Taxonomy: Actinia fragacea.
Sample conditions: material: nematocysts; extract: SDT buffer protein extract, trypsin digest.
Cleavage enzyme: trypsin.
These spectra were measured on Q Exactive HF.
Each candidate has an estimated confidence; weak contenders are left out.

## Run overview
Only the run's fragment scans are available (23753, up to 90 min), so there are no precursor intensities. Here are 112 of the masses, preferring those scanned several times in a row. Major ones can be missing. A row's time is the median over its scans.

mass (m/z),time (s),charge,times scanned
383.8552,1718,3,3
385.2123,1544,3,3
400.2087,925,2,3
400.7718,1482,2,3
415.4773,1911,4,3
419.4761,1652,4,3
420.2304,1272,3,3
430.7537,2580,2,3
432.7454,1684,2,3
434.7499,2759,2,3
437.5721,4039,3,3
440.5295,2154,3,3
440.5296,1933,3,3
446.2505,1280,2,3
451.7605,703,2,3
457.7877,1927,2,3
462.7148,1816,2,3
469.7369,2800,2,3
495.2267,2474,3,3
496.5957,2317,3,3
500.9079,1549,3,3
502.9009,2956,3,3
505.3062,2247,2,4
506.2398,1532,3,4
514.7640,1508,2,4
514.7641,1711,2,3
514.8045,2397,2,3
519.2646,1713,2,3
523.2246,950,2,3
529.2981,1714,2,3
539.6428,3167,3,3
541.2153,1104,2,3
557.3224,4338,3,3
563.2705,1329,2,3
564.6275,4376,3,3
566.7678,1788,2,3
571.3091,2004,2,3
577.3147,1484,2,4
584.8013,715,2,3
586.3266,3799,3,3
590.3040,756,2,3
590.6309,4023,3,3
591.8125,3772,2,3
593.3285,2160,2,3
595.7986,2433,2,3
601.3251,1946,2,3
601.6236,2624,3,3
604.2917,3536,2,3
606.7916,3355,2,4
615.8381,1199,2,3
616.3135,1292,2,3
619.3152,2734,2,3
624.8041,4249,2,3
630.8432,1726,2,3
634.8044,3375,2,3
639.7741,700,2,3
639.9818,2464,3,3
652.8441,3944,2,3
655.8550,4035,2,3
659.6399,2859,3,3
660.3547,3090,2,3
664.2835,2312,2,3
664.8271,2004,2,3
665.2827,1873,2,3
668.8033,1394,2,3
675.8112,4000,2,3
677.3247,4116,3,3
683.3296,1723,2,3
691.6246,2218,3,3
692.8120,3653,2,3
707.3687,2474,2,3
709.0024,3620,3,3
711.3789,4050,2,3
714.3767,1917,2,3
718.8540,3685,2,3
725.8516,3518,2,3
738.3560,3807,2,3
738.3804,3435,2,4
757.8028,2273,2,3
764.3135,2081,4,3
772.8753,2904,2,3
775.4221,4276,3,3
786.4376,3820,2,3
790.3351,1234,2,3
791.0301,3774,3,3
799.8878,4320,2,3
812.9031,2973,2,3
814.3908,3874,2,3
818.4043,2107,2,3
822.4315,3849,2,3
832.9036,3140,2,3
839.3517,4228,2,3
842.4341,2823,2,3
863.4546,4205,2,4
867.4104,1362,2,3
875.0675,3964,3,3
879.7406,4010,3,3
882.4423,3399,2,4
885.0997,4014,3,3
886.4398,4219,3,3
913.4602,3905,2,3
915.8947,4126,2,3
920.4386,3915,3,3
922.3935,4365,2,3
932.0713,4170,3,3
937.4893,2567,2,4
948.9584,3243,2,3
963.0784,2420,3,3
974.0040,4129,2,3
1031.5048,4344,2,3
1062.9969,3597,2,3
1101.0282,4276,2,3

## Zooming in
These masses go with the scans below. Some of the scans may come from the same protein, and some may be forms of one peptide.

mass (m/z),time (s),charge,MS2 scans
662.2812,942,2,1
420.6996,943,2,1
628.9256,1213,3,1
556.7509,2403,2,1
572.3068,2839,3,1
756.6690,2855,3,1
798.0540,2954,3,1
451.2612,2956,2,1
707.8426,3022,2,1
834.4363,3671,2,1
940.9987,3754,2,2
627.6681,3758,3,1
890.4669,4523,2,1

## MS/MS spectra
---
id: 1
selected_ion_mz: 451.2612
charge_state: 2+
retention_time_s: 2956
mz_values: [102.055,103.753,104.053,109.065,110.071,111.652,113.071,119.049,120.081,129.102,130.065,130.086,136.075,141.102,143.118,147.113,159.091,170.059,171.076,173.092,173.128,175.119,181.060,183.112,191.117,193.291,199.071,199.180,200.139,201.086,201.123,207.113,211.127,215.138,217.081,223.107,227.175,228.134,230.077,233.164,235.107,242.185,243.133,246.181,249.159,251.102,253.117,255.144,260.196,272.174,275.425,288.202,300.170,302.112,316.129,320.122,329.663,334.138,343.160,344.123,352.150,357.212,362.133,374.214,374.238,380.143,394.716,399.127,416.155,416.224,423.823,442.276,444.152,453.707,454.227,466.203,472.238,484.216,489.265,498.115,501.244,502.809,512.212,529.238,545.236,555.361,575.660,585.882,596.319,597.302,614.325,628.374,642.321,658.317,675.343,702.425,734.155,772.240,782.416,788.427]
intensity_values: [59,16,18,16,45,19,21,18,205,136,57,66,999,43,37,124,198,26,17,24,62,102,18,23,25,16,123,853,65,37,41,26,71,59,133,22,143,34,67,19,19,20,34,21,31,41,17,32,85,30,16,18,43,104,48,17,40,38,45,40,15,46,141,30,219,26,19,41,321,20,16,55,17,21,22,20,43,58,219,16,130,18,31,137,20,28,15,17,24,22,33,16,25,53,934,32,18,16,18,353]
Top candidate: ILWDNIK - 99%
Protein: Metalloendopeptidase (LOC116288032, A0A6P8H2I2, Actinia tenebrosa)
Marked peaks: y1-H2O+ at 129.102, y1-NH3+ at 130.086, y1+ at 147.113, imm. W at 159.091, a2+ at 199.180, int. NI-CO at 200.139, b2+ at 227.175, int. NI at 228.134, int. DN at 230.077, y2-H2O+ at 242.185, y2+ at 260.196, int. LW-CO at 272.174, int. LW at 300.170, int. WD at 302.112, y5-NH3++ at 329.663, int. DNI at 343.160, y3-NH3+ at 357.212, y3+ at 374.238, y6++ at 394.716, int. WDN at 416.155, y4-NH3+ at 472.238, y4+ at 489.265, int. LWDN at 529.238, a5+ at 614.325, b5+ at 642.321, y5-NH3+ at 658.317, y5+ at 675.343, y6+ at 788.427

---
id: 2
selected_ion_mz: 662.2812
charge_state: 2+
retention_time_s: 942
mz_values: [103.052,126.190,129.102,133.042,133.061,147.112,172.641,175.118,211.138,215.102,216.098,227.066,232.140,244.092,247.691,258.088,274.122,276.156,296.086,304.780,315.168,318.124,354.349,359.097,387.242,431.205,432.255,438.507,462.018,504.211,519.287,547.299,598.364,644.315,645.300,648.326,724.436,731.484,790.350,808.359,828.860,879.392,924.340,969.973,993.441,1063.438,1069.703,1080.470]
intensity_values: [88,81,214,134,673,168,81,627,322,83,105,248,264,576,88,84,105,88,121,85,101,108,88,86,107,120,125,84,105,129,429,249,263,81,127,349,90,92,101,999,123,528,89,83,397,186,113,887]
Top candidate: DQSNAC[Carbamidomethyl]ESSIGR - 99%
Protein: Metalloendopeptidase (LOC116288032, A0A6P8H2I2, Actinia tenebrosa)
Marked peaks: imm. C(cam) at 133.042, y1+ at 175.118, a2+ at 216.098, b2-NH3+ at 227.066, y2+ at 232.140, b2+ at 244.092, y4+ at 432.255, y5+ at 519.287, y6+ at 648.326, y7-H2O+ at 790.350, y7+ at 808.359, y8+ at 879.392, y9+ at 993.441, y10-NH3+ at 1063.438, y10+ at 1080.470

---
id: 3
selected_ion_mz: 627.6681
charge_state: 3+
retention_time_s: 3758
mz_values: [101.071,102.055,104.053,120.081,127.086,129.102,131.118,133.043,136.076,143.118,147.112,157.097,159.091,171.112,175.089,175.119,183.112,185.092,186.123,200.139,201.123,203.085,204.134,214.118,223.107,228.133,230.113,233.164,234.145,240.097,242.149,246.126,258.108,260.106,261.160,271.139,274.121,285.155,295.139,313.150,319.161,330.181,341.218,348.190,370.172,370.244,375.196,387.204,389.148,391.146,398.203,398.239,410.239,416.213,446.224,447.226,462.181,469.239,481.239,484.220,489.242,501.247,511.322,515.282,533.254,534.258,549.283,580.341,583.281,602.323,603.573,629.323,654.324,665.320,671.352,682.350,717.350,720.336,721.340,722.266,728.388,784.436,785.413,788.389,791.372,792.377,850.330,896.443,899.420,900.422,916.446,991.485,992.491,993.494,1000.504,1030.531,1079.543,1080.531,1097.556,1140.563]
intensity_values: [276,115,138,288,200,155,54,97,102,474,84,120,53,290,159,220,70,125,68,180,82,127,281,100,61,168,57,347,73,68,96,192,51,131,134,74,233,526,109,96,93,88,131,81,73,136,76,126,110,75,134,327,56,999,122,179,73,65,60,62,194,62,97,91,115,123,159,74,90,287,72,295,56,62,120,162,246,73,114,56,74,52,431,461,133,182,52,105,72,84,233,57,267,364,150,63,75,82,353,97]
Top candidate: AVNLIC[Carbamidomethyl]LPSQGVNVPDGK - 99%
Protein: Uncharacterized protein LOC116303921 isoform X1 (LOC116303921, A0A6P8IT48, Actinia tenebrosa)
Marked peaks: imm. Q at 101.071, y1-H2O+ at 129.102, imm. C(cam) at 133.043, a2+ at 143.118, y1+ at 147.112, b2+ at 171.112, y2-H2O+ at 186.123, y2+ at 204.134, int. GVN at 271.139, b3+ at 285.155, int. PSQ-H2O at 295.139, int. PSQ at 313.150, y3+ at 319.161, int. NLI at 341.218, int. PSQG at 370.172, a4+ at 370.244, int. LIC[Carbamidomethyl] at 387.204, y4-H2O+ at 398.203, b4+ at 398.239, int. VNVP at 410.239, y4+ at 416.213, int. PSQGV at 469.239, int. NLIC[Carbamidomethyl] at 501.247, b5+ at 511.322, y5+ at 515.282, y11++ at 549.283, int. PSQGVN at 583.281, y6+ at 629.323, b6-NH3+ at 654.324, b6+ at 671.352, y7+ at 728.388, b7+ at 784.436, y8+ at 785.413, y9-NH3+ at 896.443, y10+ at 1000.504, b10-NH3+ at 1079.543, y11-NH3+ at 1080.531, y11+ at 1097.556
Likely also present: AMMQMEQLQADLNAER [z=3] - y1+ at 175.119, b2+ at 203.085, y3+ at 375.196, b4+ at 462.181, y4+ at 489.242, y5+ at 602.323, y6+ at 717.350, b6+ at 722.266, y7+ at 788.389, y8+ at 916.446

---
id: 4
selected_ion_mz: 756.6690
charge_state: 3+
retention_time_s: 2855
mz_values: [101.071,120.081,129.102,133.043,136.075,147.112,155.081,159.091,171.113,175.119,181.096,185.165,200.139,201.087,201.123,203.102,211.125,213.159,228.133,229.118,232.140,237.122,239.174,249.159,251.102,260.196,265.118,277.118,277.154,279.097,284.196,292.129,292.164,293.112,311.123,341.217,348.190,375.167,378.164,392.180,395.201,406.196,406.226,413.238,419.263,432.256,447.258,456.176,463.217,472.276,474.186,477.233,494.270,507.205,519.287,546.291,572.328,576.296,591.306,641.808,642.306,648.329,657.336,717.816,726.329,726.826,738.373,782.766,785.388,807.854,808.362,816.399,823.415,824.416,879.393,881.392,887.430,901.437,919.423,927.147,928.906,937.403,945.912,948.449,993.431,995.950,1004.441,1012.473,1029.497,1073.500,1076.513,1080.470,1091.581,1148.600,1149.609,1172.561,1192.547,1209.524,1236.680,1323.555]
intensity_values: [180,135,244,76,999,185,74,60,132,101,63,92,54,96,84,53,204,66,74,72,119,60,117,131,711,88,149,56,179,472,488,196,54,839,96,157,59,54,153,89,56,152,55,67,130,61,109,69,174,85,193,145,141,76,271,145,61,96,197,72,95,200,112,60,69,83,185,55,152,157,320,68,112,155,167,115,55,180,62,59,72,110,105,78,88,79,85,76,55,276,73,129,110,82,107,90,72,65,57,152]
Against scan 2, this peptide measures about 944.44 Da heavier. Recurring here: that scan's y2+, y4+, y5+, y6+, y7+, y8+, y9+ and y10+.
Top candidate: DYVEFYKDQSNAC[Carbamidomethyl]ESSIGR - 99%
Protein: Metalloendopeptidase (LOC116288032, A0A6P8H2I2, Actinia tenebrosa)
Marked peaks: imm. Q at 101.071, imm. F at 120.081, imm. C(cam) at 133.043, imm. Y at 136.075, y1+ at 175.119, y2+ at 232.140, a2+ at 251.102, b2+ at 279.097, b3+ at 378.164, int. YVE at 392.180, y4+ at 432.256, b4+ at 507.205, y5+ at 519.287, y6+ at 648.329, y13-NH3++ at 717.816, y13++ at 726.329, y13++ 13C at 726.826, y14++ at 807.854, y7+ at 808.362, y8+ at 879.393, y15++ at 881.392, y16-NH3++ at 937.403, y16++ at 945.912, y9+ at 993.431, y10+ at 1080.470, y12+ at 1323.555

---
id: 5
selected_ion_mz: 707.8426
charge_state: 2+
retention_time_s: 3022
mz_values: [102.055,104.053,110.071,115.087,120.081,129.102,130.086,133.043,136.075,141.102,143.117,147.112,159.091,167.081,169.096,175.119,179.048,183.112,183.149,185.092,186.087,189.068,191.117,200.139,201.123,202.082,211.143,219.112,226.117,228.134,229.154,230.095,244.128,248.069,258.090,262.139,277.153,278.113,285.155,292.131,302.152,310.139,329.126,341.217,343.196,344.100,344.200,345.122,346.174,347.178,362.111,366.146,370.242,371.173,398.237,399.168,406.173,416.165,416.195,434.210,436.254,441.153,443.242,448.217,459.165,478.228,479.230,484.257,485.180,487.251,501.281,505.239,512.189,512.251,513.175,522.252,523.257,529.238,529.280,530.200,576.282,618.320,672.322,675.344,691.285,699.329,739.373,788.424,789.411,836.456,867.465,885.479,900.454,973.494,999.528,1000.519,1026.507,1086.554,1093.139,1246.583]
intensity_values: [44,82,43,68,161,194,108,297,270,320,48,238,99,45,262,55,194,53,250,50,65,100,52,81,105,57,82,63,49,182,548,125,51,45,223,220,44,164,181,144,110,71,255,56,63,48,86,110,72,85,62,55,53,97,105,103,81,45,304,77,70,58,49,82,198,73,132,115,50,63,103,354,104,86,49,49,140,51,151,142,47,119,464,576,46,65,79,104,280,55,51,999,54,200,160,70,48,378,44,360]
Top candidate: APC[Carbamidomethyl]SNPIGLGWDK - 99%
Protein: Uncharacterized protein LOC116303921 isoform X1 (LOC116303921, A0A6P8IT48, Actinia tenebrosa)
Marked peaks: y1-H2O+ at 129.102, y1-NH3+ at 130.086, imm. C(cam) at 133.043, a2+ at 141.102, y1+ at 147.112, imm. W at 159.091, b2+ at 169.096, int. PI-CO at 183.149, int. SN at 202.082, int. PI at 211.143, int. GLG at 228.134, int. PC[Carbamidomethyl]-CO at 230.095, y2-H2O+ at 244.128, int. C[Carbamidomethyl]S at 248.069, int. PC[Carbamidomethyl] at 258.090, y2+ at 262.139, b3+ at 329.126, int. IGLG at 341.217, int. C[Carbamidomethyl]SN-H2O at 344.100, int. PC[Carbamidomethyl]S at 345.122, int. C[Carbamidomethyl]SN at 362.111, y8++ at 443.242, y3+ at 448.217, int. PC[Carbamidomethyl]SN at 459.165, y4+ at 505.239, b5-H2O+ at 512.189, b5-NH3+ at 513.175, b5+ at 530.200, y5+ at 618.320, y12++ at 672.322, y6+ at 675.344, precursor-NH3++ at 699.329, y7+ at 788.424, y8-H2O+ at 867.465, y8+ at 885.479, y9+ at 999.528, y10+ at 1086.554, y11+ at 1246.583

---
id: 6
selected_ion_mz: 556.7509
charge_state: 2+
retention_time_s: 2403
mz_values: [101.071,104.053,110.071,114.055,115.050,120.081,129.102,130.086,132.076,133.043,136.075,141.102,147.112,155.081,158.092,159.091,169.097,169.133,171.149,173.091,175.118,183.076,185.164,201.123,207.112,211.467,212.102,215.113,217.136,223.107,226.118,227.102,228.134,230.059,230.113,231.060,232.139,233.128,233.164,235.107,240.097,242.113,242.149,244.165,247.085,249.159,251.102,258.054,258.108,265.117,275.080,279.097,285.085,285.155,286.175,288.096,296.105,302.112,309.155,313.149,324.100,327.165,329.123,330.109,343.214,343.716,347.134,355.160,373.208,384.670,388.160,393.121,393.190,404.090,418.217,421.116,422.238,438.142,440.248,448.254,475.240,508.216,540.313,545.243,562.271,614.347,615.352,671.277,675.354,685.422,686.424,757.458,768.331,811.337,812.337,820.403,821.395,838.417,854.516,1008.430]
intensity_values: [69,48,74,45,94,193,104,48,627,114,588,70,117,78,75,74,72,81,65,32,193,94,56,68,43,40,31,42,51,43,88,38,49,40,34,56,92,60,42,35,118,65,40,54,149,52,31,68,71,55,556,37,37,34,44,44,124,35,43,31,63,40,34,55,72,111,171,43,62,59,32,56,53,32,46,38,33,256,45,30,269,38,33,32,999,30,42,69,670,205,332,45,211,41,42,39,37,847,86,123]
Top candidate: NC[Carbamidomethyl]YISGWGR - 99%
Protein: Uncharacterized protein LOC116303921 isoform X1 (LOC116303921, A0A6P8IT48, Actinia tenebrosa)
Marked peaks: imm. C(cam) at 133.043, imm. Y at 136.075, y1-NH3+ at 158.092, imm. W at 159.091, y1+ at 175.118, int. IS at 201.123, y2-NH3+ at 215.113, y2+ at 232.139, a2+ at 247.085, b2-NH3+ at 258.054, b2+ at 275.080, int. C[Carbamidomethyl]Y-CO at 296.105, int. C[Carbamidomethyl]Y at 324.100, int. SGWG at 388.160, y3+ at 418.217, b3-NH3+ at 421.116, b3+ at 438.142, y4+ at 475.240, y5-NH3+ at 545.243, y5+ at 562.271, y6+ at 675.354, y7-H2O+ at 820.403, y7-NH3+ at 821.395, y7+ at 838.417

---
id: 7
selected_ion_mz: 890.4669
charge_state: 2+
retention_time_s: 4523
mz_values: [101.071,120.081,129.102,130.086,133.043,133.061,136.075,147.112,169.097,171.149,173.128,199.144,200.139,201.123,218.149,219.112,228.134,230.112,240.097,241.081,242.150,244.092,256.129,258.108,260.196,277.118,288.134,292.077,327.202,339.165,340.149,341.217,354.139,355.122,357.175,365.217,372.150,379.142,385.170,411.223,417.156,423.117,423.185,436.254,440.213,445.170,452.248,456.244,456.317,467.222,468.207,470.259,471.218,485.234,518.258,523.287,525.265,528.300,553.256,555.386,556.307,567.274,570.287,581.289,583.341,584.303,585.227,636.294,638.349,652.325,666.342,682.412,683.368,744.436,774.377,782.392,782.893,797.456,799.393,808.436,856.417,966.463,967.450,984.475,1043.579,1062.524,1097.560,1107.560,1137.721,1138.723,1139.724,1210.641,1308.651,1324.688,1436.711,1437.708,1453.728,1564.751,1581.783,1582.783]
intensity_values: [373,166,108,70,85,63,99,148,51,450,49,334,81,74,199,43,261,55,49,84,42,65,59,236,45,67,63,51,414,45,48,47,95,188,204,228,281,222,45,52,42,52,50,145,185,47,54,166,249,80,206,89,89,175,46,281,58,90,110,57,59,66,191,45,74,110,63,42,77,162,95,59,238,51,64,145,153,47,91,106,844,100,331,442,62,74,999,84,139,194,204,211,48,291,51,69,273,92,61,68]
Top candidate: VVQENILQGFESAFAK - 99%
Protein: Uncharacterized protein LOC116303921 isoform X1 (LOC116303921, A0A6P8IT48, Actinia tenebrosa)
Marked peaks: imm. Q at 101.071, imm. F at 120.081, y1-H2O+ at 129.102, y1-NH3+ at 130.086, y1+ at 147.112, a2+ at 171.149, b2+ at 199.144, y2-H2O+ at 200.139, y2-NH3+ at 201.123, y2+ at 218.149, int. AF at 219.112, int. VQ at 228.134, int. QE-CO at 230.112, int. QE-H2O at 240.097, int. LQ at 242.150, int. EN at 244.092, int. QE at 258.108, int. FE at 277.118, b3+ at 327.202, int. VQE-H2O at 339.165, int. NIL at 341.217, int. QEN-H2O at 354.139, int. VQE at 357.175, y3+ at 365.217, int. QEN at 372.150, y4+ at 436.254, b4+ at 456.244, int. ENIL at 470.259, int. VQEN at 471.218, int. QENI at 485.234, y5+ at 523.287, b5-NH3+ at 553.256, b5+ at 570.287, y6+ at 652.325, b6-NH3+ at 666.342, b6+ at 683.368, y14-H2O++ at 782.392, y14-H2O++ 13C at 782.893, y7+ at 799.393, y8+ at 856.417, y9-H2O+ at 966.463, y9-NH3+ at 967.450, y9+ at 984.475, y10+ at 1097.560, y11+ at 1210.641, y12+ at 1324.688, y13-NH3+ at 1436.711, y13-NH3+ 13C at 1437.708, y13+ at 1453.728, y14-NH3+ at 1564.751, y14+ at 1581.783, y14+ 13C at 1582.783

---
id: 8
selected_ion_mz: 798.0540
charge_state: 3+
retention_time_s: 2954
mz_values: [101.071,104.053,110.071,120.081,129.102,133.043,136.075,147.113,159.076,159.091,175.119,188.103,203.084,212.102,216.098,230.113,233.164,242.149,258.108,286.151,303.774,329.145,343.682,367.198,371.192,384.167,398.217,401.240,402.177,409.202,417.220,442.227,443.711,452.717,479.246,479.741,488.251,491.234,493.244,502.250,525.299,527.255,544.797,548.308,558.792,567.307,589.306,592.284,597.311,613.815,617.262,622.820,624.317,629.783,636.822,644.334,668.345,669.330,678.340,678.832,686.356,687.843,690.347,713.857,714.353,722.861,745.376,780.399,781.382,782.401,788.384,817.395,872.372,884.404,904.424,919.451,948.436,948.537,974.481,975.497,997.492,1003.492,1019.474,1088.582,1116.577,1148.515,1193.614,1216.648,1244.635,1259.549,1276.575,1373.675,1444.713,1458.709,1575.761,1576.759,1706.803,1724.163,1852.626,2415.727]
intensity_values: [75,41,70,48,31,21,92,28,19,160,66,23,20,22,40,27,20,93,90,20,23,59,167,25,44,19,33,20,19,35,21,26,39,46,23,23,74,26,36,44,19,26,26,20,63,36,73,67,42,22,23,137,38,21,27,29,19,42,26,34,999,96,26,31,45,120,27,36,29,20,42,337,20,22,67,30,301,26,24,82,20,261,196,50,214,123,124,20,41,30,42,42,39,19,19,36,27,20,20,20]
Top candidate: TGYNRPGASVLQEAMMPTANQR - 99%
Protein: Uncharacterized protein LOC116303921 isoform X1 (LOC116303921, A0A6P8IT48, Actinia tenebrosa)
Marked peaks: imm. Q at 101.071, imm. M at 104.053, imm. Y at 136.075, b2+ at 159.076, y1+ at 175.119, int. AM at 203.084, int. GAS at 216.098, int. QE-CO at 230.113, int. LQ at 242.149, int. QE at 258.108, y2-NH3+ at 286.151, int. QEA at 329.145, y6++ at 343.682, int. LQE at 371.192, b8++ at 409.202, y3+ at 417.220, int. LQEA at 442.227, b9-H2O++ at 443.711, b9++ at 452.717, int. GYNR at 491.234, b10-H2O++ at 493.244, b10++ at 502.250, int. PGASVL at 525.299, b11++ at 558.792, y5+ at 589.306, b5+ at 592.284, b12-H2O++ at 613.815, b12++ at 622.820, y11-H2O++ at 629.783, y6-H2O+ at 668.345, y6-NH3+ at 669.330, b13-H2O++ at 678.340, b13-NH3++ at 678.832, y6+ at 686.356, b14-H2O++ at 713.857, b14-NH3++ at 714.353, b14++ at 722.861, b15++ at 788.384, b8+ at 817.395, b9+ at 904.424, y8+ at 948.436, a10+ at 975.497, b10+ at 1003.492, y9+ at 1019.474, a11+ at 1088.582, b11+ at 1116.577, y10+ at 1148.515, a12+ at 1216.648, b12+ at 1244.635, y11-NH3+ at 1259.549, y11+ at 1276.575, b13+ at 1373.675, b14+ at 1444.713, b15+ at 1575.761, b15+ 13C at 1576.759, b16+ at 1706.803

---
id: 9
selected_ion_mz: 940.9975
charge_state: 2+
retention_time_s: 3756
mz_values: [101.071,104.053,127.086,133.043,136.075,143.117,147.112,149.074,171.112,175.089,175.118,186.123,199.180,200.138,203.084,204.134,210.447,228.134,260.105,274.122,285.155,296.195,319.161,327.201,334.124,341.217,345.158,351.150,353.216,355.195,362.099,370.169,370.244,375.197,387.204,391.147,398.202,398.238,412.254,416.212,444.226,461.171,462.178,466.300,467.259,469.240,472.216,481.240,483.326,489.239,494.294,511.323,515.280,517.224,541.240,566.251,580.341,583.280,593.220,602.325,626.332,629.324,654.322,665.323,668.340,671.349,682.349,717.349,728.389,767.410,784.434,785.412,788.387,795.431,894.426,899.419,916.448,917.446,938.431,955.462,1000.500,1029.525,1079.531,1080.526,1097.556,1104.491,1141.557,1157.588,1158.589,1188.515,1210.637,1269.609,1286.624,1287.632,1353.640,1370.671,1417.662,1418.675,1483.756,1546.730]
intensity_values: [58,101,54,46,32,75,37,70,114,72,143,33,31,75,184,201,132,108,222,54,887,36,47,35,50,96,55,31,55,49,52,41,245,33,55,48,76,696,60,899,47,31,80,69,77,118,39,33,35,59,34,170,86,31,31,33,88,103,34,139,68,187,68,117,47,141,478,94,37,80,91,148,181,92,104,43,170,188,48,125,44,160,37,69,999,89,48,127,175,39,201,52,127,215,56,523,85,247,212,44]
The same neutral mass as scan 3, in a different charge state and at about the same time. Shared peaks include scan 3's y3+, y4+, y5+, y6+, y7+, y8+, y10+ and y11+.
Top candidate: AVNLIC[Carbamidomethyl]LPSQGVNVPDGK - 99%
Protein: Uncharacterized protein LOC116303921 isoform X1 (LOC116303921, A0A6P8IT48, Actinia tenebrosa)
Marked peaks: imm. Q at 101.071, imm. C(cam) at 133.043, a2+ at 143.117, y1+ at 147.112, b2+ at 171.112, y2-H2O+ at 186.123, int. NL-CO at 200.138, y2+ at 204.134, int. NL at 228.134, int. IC[Carbamidomethyl] at 274.122, b3+ at 285.155, y3+ at 319.161, int. VNL at 327.201, int. NLI at 341.217, int. PSQG at 370.169, a4+ at 370.244, int. LIC[Carbamidomethyl] at 387.204, y4-H2O+ at 398.202, b4+ at 398.238, y4+ at 416.212, int. PSQGV at 469.240, a5+ at 483.326, b5-NH3+ at 494.294, b5+ at 511.323, y5+ at 515.280, int. PSQGVN at 583.280, y6+ at 629.324, b6-NH3+ at 654.322, b6+ at 671.349, y7+ at 728.389, b7-NH3+ at 767.410, b7+ at 784.434, y8+ at 785.412, y10+ at 1000.500, y11-NH3+ at 1080.526, y11+ at 1097.556, y12+ at 1210.637, y13-NH3+ at 1353.640, y13+ at 1370.671, y14+ at 1483.756
Likely also present: AMMQMEQLQADLNAER [z=2] - y1+ at 175.118, b2+ at 203.084, b3+ at 334.124, y3+ at 375.197, y4+ at 489.239, b5+ at 593.220, y5+ at 602.325, y6+ at 717.349, y7+ at 788.387, y8+ at 916.448, y9+ at 1029.525, y10+ at 1157.588, y11+ at 1286.624, y12+ at 1417.662

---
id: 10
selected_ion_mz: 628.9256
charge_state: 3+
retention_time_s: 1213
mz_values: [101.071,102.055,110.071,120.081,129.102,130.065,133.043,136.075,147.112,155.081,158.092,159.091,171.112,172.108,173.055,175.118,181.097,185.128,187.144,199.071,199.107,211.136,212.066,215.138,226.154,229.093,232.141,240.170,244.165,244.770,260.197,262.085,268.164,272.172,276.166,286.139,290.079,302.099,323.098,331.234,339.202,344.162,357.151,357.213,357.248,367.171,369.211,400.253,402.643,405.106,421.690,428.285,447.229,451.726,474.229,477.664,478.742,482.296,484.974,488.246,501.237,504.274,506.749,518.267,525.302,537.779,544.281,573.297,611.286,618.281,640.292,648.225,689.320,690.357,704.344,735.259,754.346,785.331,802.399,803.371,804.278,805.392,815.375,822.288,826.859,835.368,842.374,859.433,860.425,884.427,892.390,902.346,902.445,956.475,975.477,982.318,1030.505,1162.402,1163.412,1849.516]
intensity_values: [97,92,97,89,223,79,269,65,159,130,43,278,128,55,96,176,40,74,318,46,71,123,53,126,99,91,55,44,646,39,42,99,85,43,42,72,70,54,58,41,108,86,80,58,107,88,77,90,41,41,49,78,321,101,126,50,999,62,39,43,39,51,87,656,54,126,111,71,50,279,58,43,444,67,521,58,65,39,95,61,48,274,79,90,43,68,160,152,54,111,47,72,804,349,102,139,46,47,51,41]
Top candidate: C[Carbamidomethyl]EDKDSSC[Carbamidomethyl]PTWASQGR via the M+1 peak - 99%
Protein: Uncharacterized protein LOC116303921 isoform X1 (LOC116303921, A0A6P8IT48, Actinia tenebrosa)
Marked peaks: imm. Q at 101.071, imm. E at 102.055, a1+ at 133.043, y1-NH3+ at 158.092, imm. W at 159.091, y1+ at 175.118, y2+ at 232.141, a2+ at 262.085, b2+ at 290.079, y6-NH3++ at 344.162, b7-H2O++ at 402.643, b3+ at 405.106, y4+ at 447.229, y8++ at 451.726, y5-NH3+ at 501.237, y5+ at 518.267, b5+ at 648.225, y6+ at 704.344, b6+ at 735.259, b7-H2O+ at 804.278, y7+ at 805.392, b7+ at 822.288, y8-H2O+ at 884.427, y8+ at 902.445, b8+ at 982.318, b10-H2O+ at 1162.402, b10-H2O+ 13C at 1163.412

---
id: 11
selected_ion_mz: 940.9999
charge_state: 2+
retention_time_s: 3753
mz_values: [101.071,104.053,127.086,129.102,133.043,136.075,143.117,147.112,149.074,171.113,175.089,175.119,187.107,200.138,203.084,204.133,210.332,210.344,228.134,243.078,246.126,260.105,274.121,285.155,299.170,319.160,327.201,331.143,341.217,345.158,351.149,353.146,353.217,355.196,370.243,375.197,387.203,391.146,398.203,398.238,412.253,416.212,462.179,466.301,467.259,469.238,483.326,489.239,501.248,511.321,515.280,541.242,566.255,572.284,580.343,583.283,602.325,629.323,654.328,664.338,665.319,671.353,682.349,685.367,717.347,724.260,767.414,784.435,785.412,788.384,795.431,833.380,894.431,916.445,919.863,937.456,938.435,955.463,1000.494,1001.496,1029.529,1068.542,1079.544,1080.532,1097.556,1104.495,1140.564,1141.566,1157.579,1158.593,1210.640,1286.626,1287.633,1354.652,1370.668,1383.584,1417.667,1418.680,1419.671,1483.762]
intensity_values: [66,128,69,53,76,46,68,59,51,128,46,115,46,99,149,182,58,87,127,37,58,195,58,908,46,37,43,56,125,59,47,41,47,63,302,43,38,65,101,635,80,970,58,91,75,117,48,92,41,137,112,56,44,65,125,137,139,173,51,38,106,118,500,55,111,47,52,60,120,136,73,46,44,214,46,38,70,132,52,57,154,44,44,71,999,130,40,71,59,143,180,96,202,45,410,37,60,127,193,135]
Same neutral mass as scan 3, at another charge and at about the same time. The peaks in common include that scan's y2+, y3+, y4+, y5+, y6+, y8+, y10+ and y11+.
Top candidate: AVNLIC[Carbamidomethyl]LPSQGVNVPDGK - 99%
Protein: Uncharacterized protein LOC116303921 isoform X1 (LOC116303921, A0A6P8IT48, Actinia tenebrosa)
Marked peaks: imm. Q at 101.071, y1-H2O+ at 129.102, imm. C(cam) at 133.043, a2+ at 143.117, y1+ at 147.112, b2+ at 171.113, y2-NH3+ at 187.107, int. NL-CO at 200.138, y2+ at 204.133, int. NL at 228.134, int. IC[Carbamidomethyl]-CO at 246.126, int. IC[Carbamidomethyl] at 274.121, b3+ at 285.155, y3+ at 319.160, int. VNL at 327.201, int. NLI at 341.217, a4+ at 370.243, int. LIC[Carbamidomethyl] at 387.203, y4-H2O+ at 398.203, b4+ at 398.238, y4+ at 416.212, int. PSQGV at 469.238, a5+ at 483.326, int. NLIC[Carbamidomethyl] at 501.248, b5+ at 511.321, y5+ at 515.280, int. PSQGVN at 583.283, y6+ at 629.323, b6-NH3+ at 654.328, b6+ at 671.353, b7-NH3+ at 767.414, b7+ at 784.435, y8+ at 785.412, y10+ at 1000.494, y10+ 13C at 1001.496, b10-NH3+ at 1079.544, y11-NH3+ at 1080.532, y11+ at 1097.556, y12+ at 1210.640, y13+ at 1370.668, y14+ at 1483.762
Likely also present: AMMQMEQLQADLNAER [z=2] - y1+ at 175.119, b2+ at 203.084, y3+ at 375.197, b4+ at 462.179, y4+ at 489.239, y5+ at 602.325, y6+ at 717.347, y7+ at 788.384, y8+ at 916.445, y9+ at 1029.529, y10+ at 1157.579, y11+ at 1286.626, y12+ at 1417.667

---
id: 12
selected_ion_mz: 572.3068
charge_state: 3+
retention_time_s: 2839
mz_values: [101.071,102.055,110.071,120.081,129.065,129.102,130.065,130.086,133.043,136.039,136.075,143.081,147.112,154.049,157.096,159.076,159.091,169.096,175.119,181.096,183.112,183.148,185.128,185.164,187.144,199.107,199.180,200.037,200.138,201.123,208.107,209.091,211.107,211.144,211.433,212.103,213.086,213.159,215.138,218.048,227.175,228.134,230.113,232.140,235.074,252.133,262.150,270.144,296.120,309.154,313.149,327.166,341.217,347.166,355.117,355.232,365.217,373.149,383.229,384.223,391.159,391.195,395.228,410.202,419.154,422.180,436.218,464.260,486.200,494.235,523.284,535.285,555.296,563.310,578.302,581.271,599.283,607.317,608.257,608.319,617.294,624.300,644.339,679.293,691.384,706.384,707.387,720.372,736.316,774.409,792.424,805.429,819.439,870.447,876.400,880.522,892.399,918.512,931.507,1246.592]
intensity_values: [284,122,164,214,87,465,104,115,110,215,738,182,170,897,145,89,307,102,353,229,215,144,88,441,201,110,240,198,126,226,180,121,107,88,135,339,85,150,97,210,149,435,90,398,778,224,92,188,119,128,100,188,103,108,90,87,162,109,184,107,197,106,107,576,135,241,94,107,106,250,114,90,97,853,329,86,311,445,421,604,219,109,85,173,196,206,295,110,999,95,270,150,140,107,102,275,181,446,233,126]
Top candidate: LNLKPGVTGVGAWC[Carbamidomethyl]SR - 99%
Protein: Uncharacterized protein LOC116303921 isoform X1 (LOC116303921, A0A6P8IT48, Actinia tenebrosa)
Marked peaks: imm. C(cam) at 133.043, imm. W at 159.091, y1+ at 175.119, a2+ at 200.138, b2-NH3+ at 211.107, b2+ at 228.134, y2+ at 262.150, y4-NH3++ at 296.120, b3+ at 341.217, y3+ at 422.180, y4+ at 608.257, y5+ at 679.293, y6+ at 736.316, b9+ at 880.522, y8+ at 892.399, y12+ at 1246.592
Likely also present: EGSYVLFDGR [z=2] - y2+ at 232.140, y3+ at 347.166, y4+ at 494.235, y5+ at 607.317, y6+ at 706.384

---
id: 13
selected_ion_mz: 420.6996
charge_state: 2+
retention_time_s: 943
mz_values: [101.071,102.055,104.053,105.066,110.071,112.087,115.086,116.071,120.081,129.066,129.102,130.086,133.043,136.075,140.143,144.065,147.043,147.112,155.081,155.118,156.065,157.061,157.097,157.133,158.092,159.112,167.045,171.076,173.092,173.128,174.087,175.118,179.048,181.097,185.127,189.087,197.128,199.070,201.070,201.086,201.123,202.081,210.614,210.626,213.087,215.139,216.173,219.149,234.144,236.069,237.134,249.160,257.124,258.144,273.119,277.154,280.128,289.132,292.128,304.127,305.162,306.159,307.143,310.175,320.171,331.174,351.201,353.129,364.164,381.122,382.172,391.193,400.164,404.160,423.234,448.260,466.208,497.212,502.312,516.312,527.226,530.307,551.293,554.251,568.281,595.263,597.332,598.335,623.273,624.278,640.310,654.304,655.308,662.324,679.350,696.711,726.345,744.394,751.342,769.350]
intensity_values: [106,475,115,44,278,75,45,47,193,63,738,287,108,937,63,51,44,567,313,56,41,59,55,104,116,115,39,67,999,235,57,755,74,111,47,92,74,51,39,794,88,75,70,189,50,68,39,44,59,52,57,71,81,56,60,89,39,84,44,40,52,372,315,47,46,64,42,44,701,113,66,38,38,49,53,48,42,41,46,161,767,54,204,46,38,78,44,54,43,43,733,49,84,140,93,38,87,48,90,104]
Top candidate: AELYGC[Carbamidomethyl]K - 99%
Protein: Uncharacterized protein LOC116303921 isoform X1 (LOC116303921, A0A6P8IT48, Actinia tenebrosa)
Marked peaks: imm. E at 102.055, y1-H2O+ at 129.102, y1-NH3+ at 130.086, imm. C(cam) at 133.043, imm. Y at 136.075, y1+ at 147.112, a2+ at 173.092, b2+ at 201.086, int. LY-CO at 249.160, int. LY at 277.154, y2-H2O+ at 289.132, y2+ at 307.143, y3+ at 364.164, int. YGC[Carbamidomethyl] at 381.122, y4+ at 527.226, y5+ at 640.310, y6-H2O+ at 751.342, y6+ at 769.350

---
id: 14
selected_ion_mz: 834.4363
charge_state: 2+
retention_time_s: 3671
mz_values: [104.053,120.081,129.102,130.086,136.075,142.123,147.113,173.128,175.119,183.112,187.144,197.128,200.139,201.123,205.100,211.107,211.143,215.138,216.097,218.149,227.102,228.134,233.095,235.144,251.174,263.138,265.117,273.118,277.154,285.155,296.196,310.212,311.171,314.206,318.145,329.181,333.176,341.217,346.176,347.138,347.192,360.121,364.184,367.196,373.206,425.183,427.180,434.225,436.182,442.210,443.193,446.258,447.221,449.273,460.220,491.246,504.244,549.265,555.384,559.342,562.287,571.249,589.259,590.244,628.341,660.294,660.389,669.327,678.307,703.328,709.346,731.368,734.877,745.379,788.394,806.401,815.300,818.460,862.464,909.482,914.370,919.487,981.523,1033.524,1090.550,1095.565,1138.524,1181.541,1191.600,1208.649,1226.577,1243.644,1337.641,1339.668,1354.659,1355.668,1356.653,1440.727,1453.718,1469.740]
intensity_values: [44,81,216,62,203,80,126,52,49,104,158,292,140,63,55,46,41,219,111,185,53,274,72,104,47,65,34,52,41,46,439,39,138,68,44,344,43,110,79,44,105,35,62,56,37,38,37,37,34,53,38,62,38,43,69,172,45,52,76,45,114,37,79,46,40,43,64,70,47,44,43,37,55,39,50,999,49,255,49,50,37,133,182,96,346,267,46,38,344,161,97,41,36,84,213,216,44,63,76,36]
Top candidate: LTVYTGNLPFAGTDAK - 99%
Protein: Metalloendopeptidase (LOC116288032, A0A6P8H2I2, Actinia tenebrosa)
Marked peaks: imm. F at 120.081, y1-H2O+ at 129.102, y1-NH3+ at 130.086, imm. Y at 136.075, y1+ at 147.113, a2+ at 187.144, b2-H2O+ at 197.128, y2-H2O+ at 200.139, y2-NH3+ at 201.123, int. LP at 211.143, b2+ at 215.138, y2+ at 218.149, int. NL at 228.134, int. VY-CO at 235.144, int. VY at 263.138, int. YT at 265.117, int. TGN at 273.118, int. GNL at 285.155, b3-H2O+ at 296.196, b3+ at 314.206, y3+ at 333.176, int. TVY-H2O at 346.176, int. TVY at 364.184, y4+ at 434.225, int. YTGN at 436.182, y5+ at 491.246, y6+ at 562.287, int. PFAGTD at 589.259, y13-NH3++ at 669.327, y7+ at 709.346, b7-H2O+ at 731.368, y8-H2O+ at 788.394, y8+ at 806.401, b8+ at 862.464, y9+ at 919.487, y10+ at 1033.524, y11+ at 1090.550, y12+ at 1191.600, y13-NH3+ at 1337.641, y13+ at 1354.659, y13+ 13C at 1355.668, y14+ at 1453.718

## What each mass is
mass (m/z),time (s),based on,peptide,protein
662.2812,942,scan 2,DQSNAC[Carbamidomethyl]ESSIGR,Metalloendopeptidase (A0A6P8H2I2)
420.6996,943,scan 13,AELYGC[Carbamidomethyl]K,Uncharacterized protein LOC116303921 isoform X1 (A0A6P8IT48)
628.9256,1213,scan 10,C[Carbamidomethyl]EDKDSSC[Carbamidomethyl]PTWASQGR via the M+1 peak,Uncharacterized protein LOC116303921 isoform X1 (A0A6P8IT48)
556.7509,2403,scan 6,NC[Carbamidomethyl]YISGWGR,Uncharacterized protein LOC116303921 isoform X1 (A0A6P8IT48)
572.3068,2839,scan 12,LNLKPGVTGVGAWC[Carbamidomethyl]SR,Uncharacterized protein LOC116303921 isoform X1 (A0A6P8IT48)
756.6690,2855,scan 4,DYVEFYKDQSNAC[Carbamidomethyl]ESSIGR,Metalloendopeptidase (A0A6P8H2I2)
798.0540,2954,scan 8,TGYNRPGASVLQEAMMPTANQR,Uncharacterized protein LOC116303921 isoform X1 (A0A6P8IT48)
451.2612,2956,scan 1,ILWDNIK,Metalloendopeptidase (A0A6P8H2I2)
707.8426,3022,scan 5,APC[Carbamidomethyl]SNPIGLGWDK,Uncharacterized protein LOC116303921 isoform X1 (A0A6P8IT48)
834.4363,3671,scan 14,LTVYTGNLPFAGTDAK,Metalloendopeptidase (A0A6P8H2I2)
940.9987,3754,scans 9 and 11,AVNLIC[Carbamidomethyl]LPSQGVNVPDGK,Uncharacterized protein LOC116303921 isoform X1 (A0A6P8IT48)
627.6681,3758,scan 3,AVNLIC[Carbamidomethyl]LPSQGVNVPDGK,Uncharacterized protein LOC116303921 isoform X1 (A0A6P8IT48)
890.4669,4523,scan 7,VVQENILQGFESAFAK,Uncharacterized protein LOC116303921 isoform X1 (A0A6P8IT48)

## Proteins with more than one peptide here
- Scans 1, 2, 4 and 14: 4 peptides of Metalloendopeptidase (LOC116288032, A0A6P8H2I2, Actinia tenebrosa). These scans cover residues 106-124, 168-174 and 259-274 of its 373 residues.
- Scans 3, 5, 6, 7, 8, 9, 10, 11, 12 and 13: 8 peptides of Uncharacterized protein LOC116303921 isoform X1 (LOC116303921, A0A6P8IT48, Actinia tenebrosa). These scans cover residues 193-208, 552-600, 787-802, 895-901, 965-980 and 1009-1021 of its 1167 residues.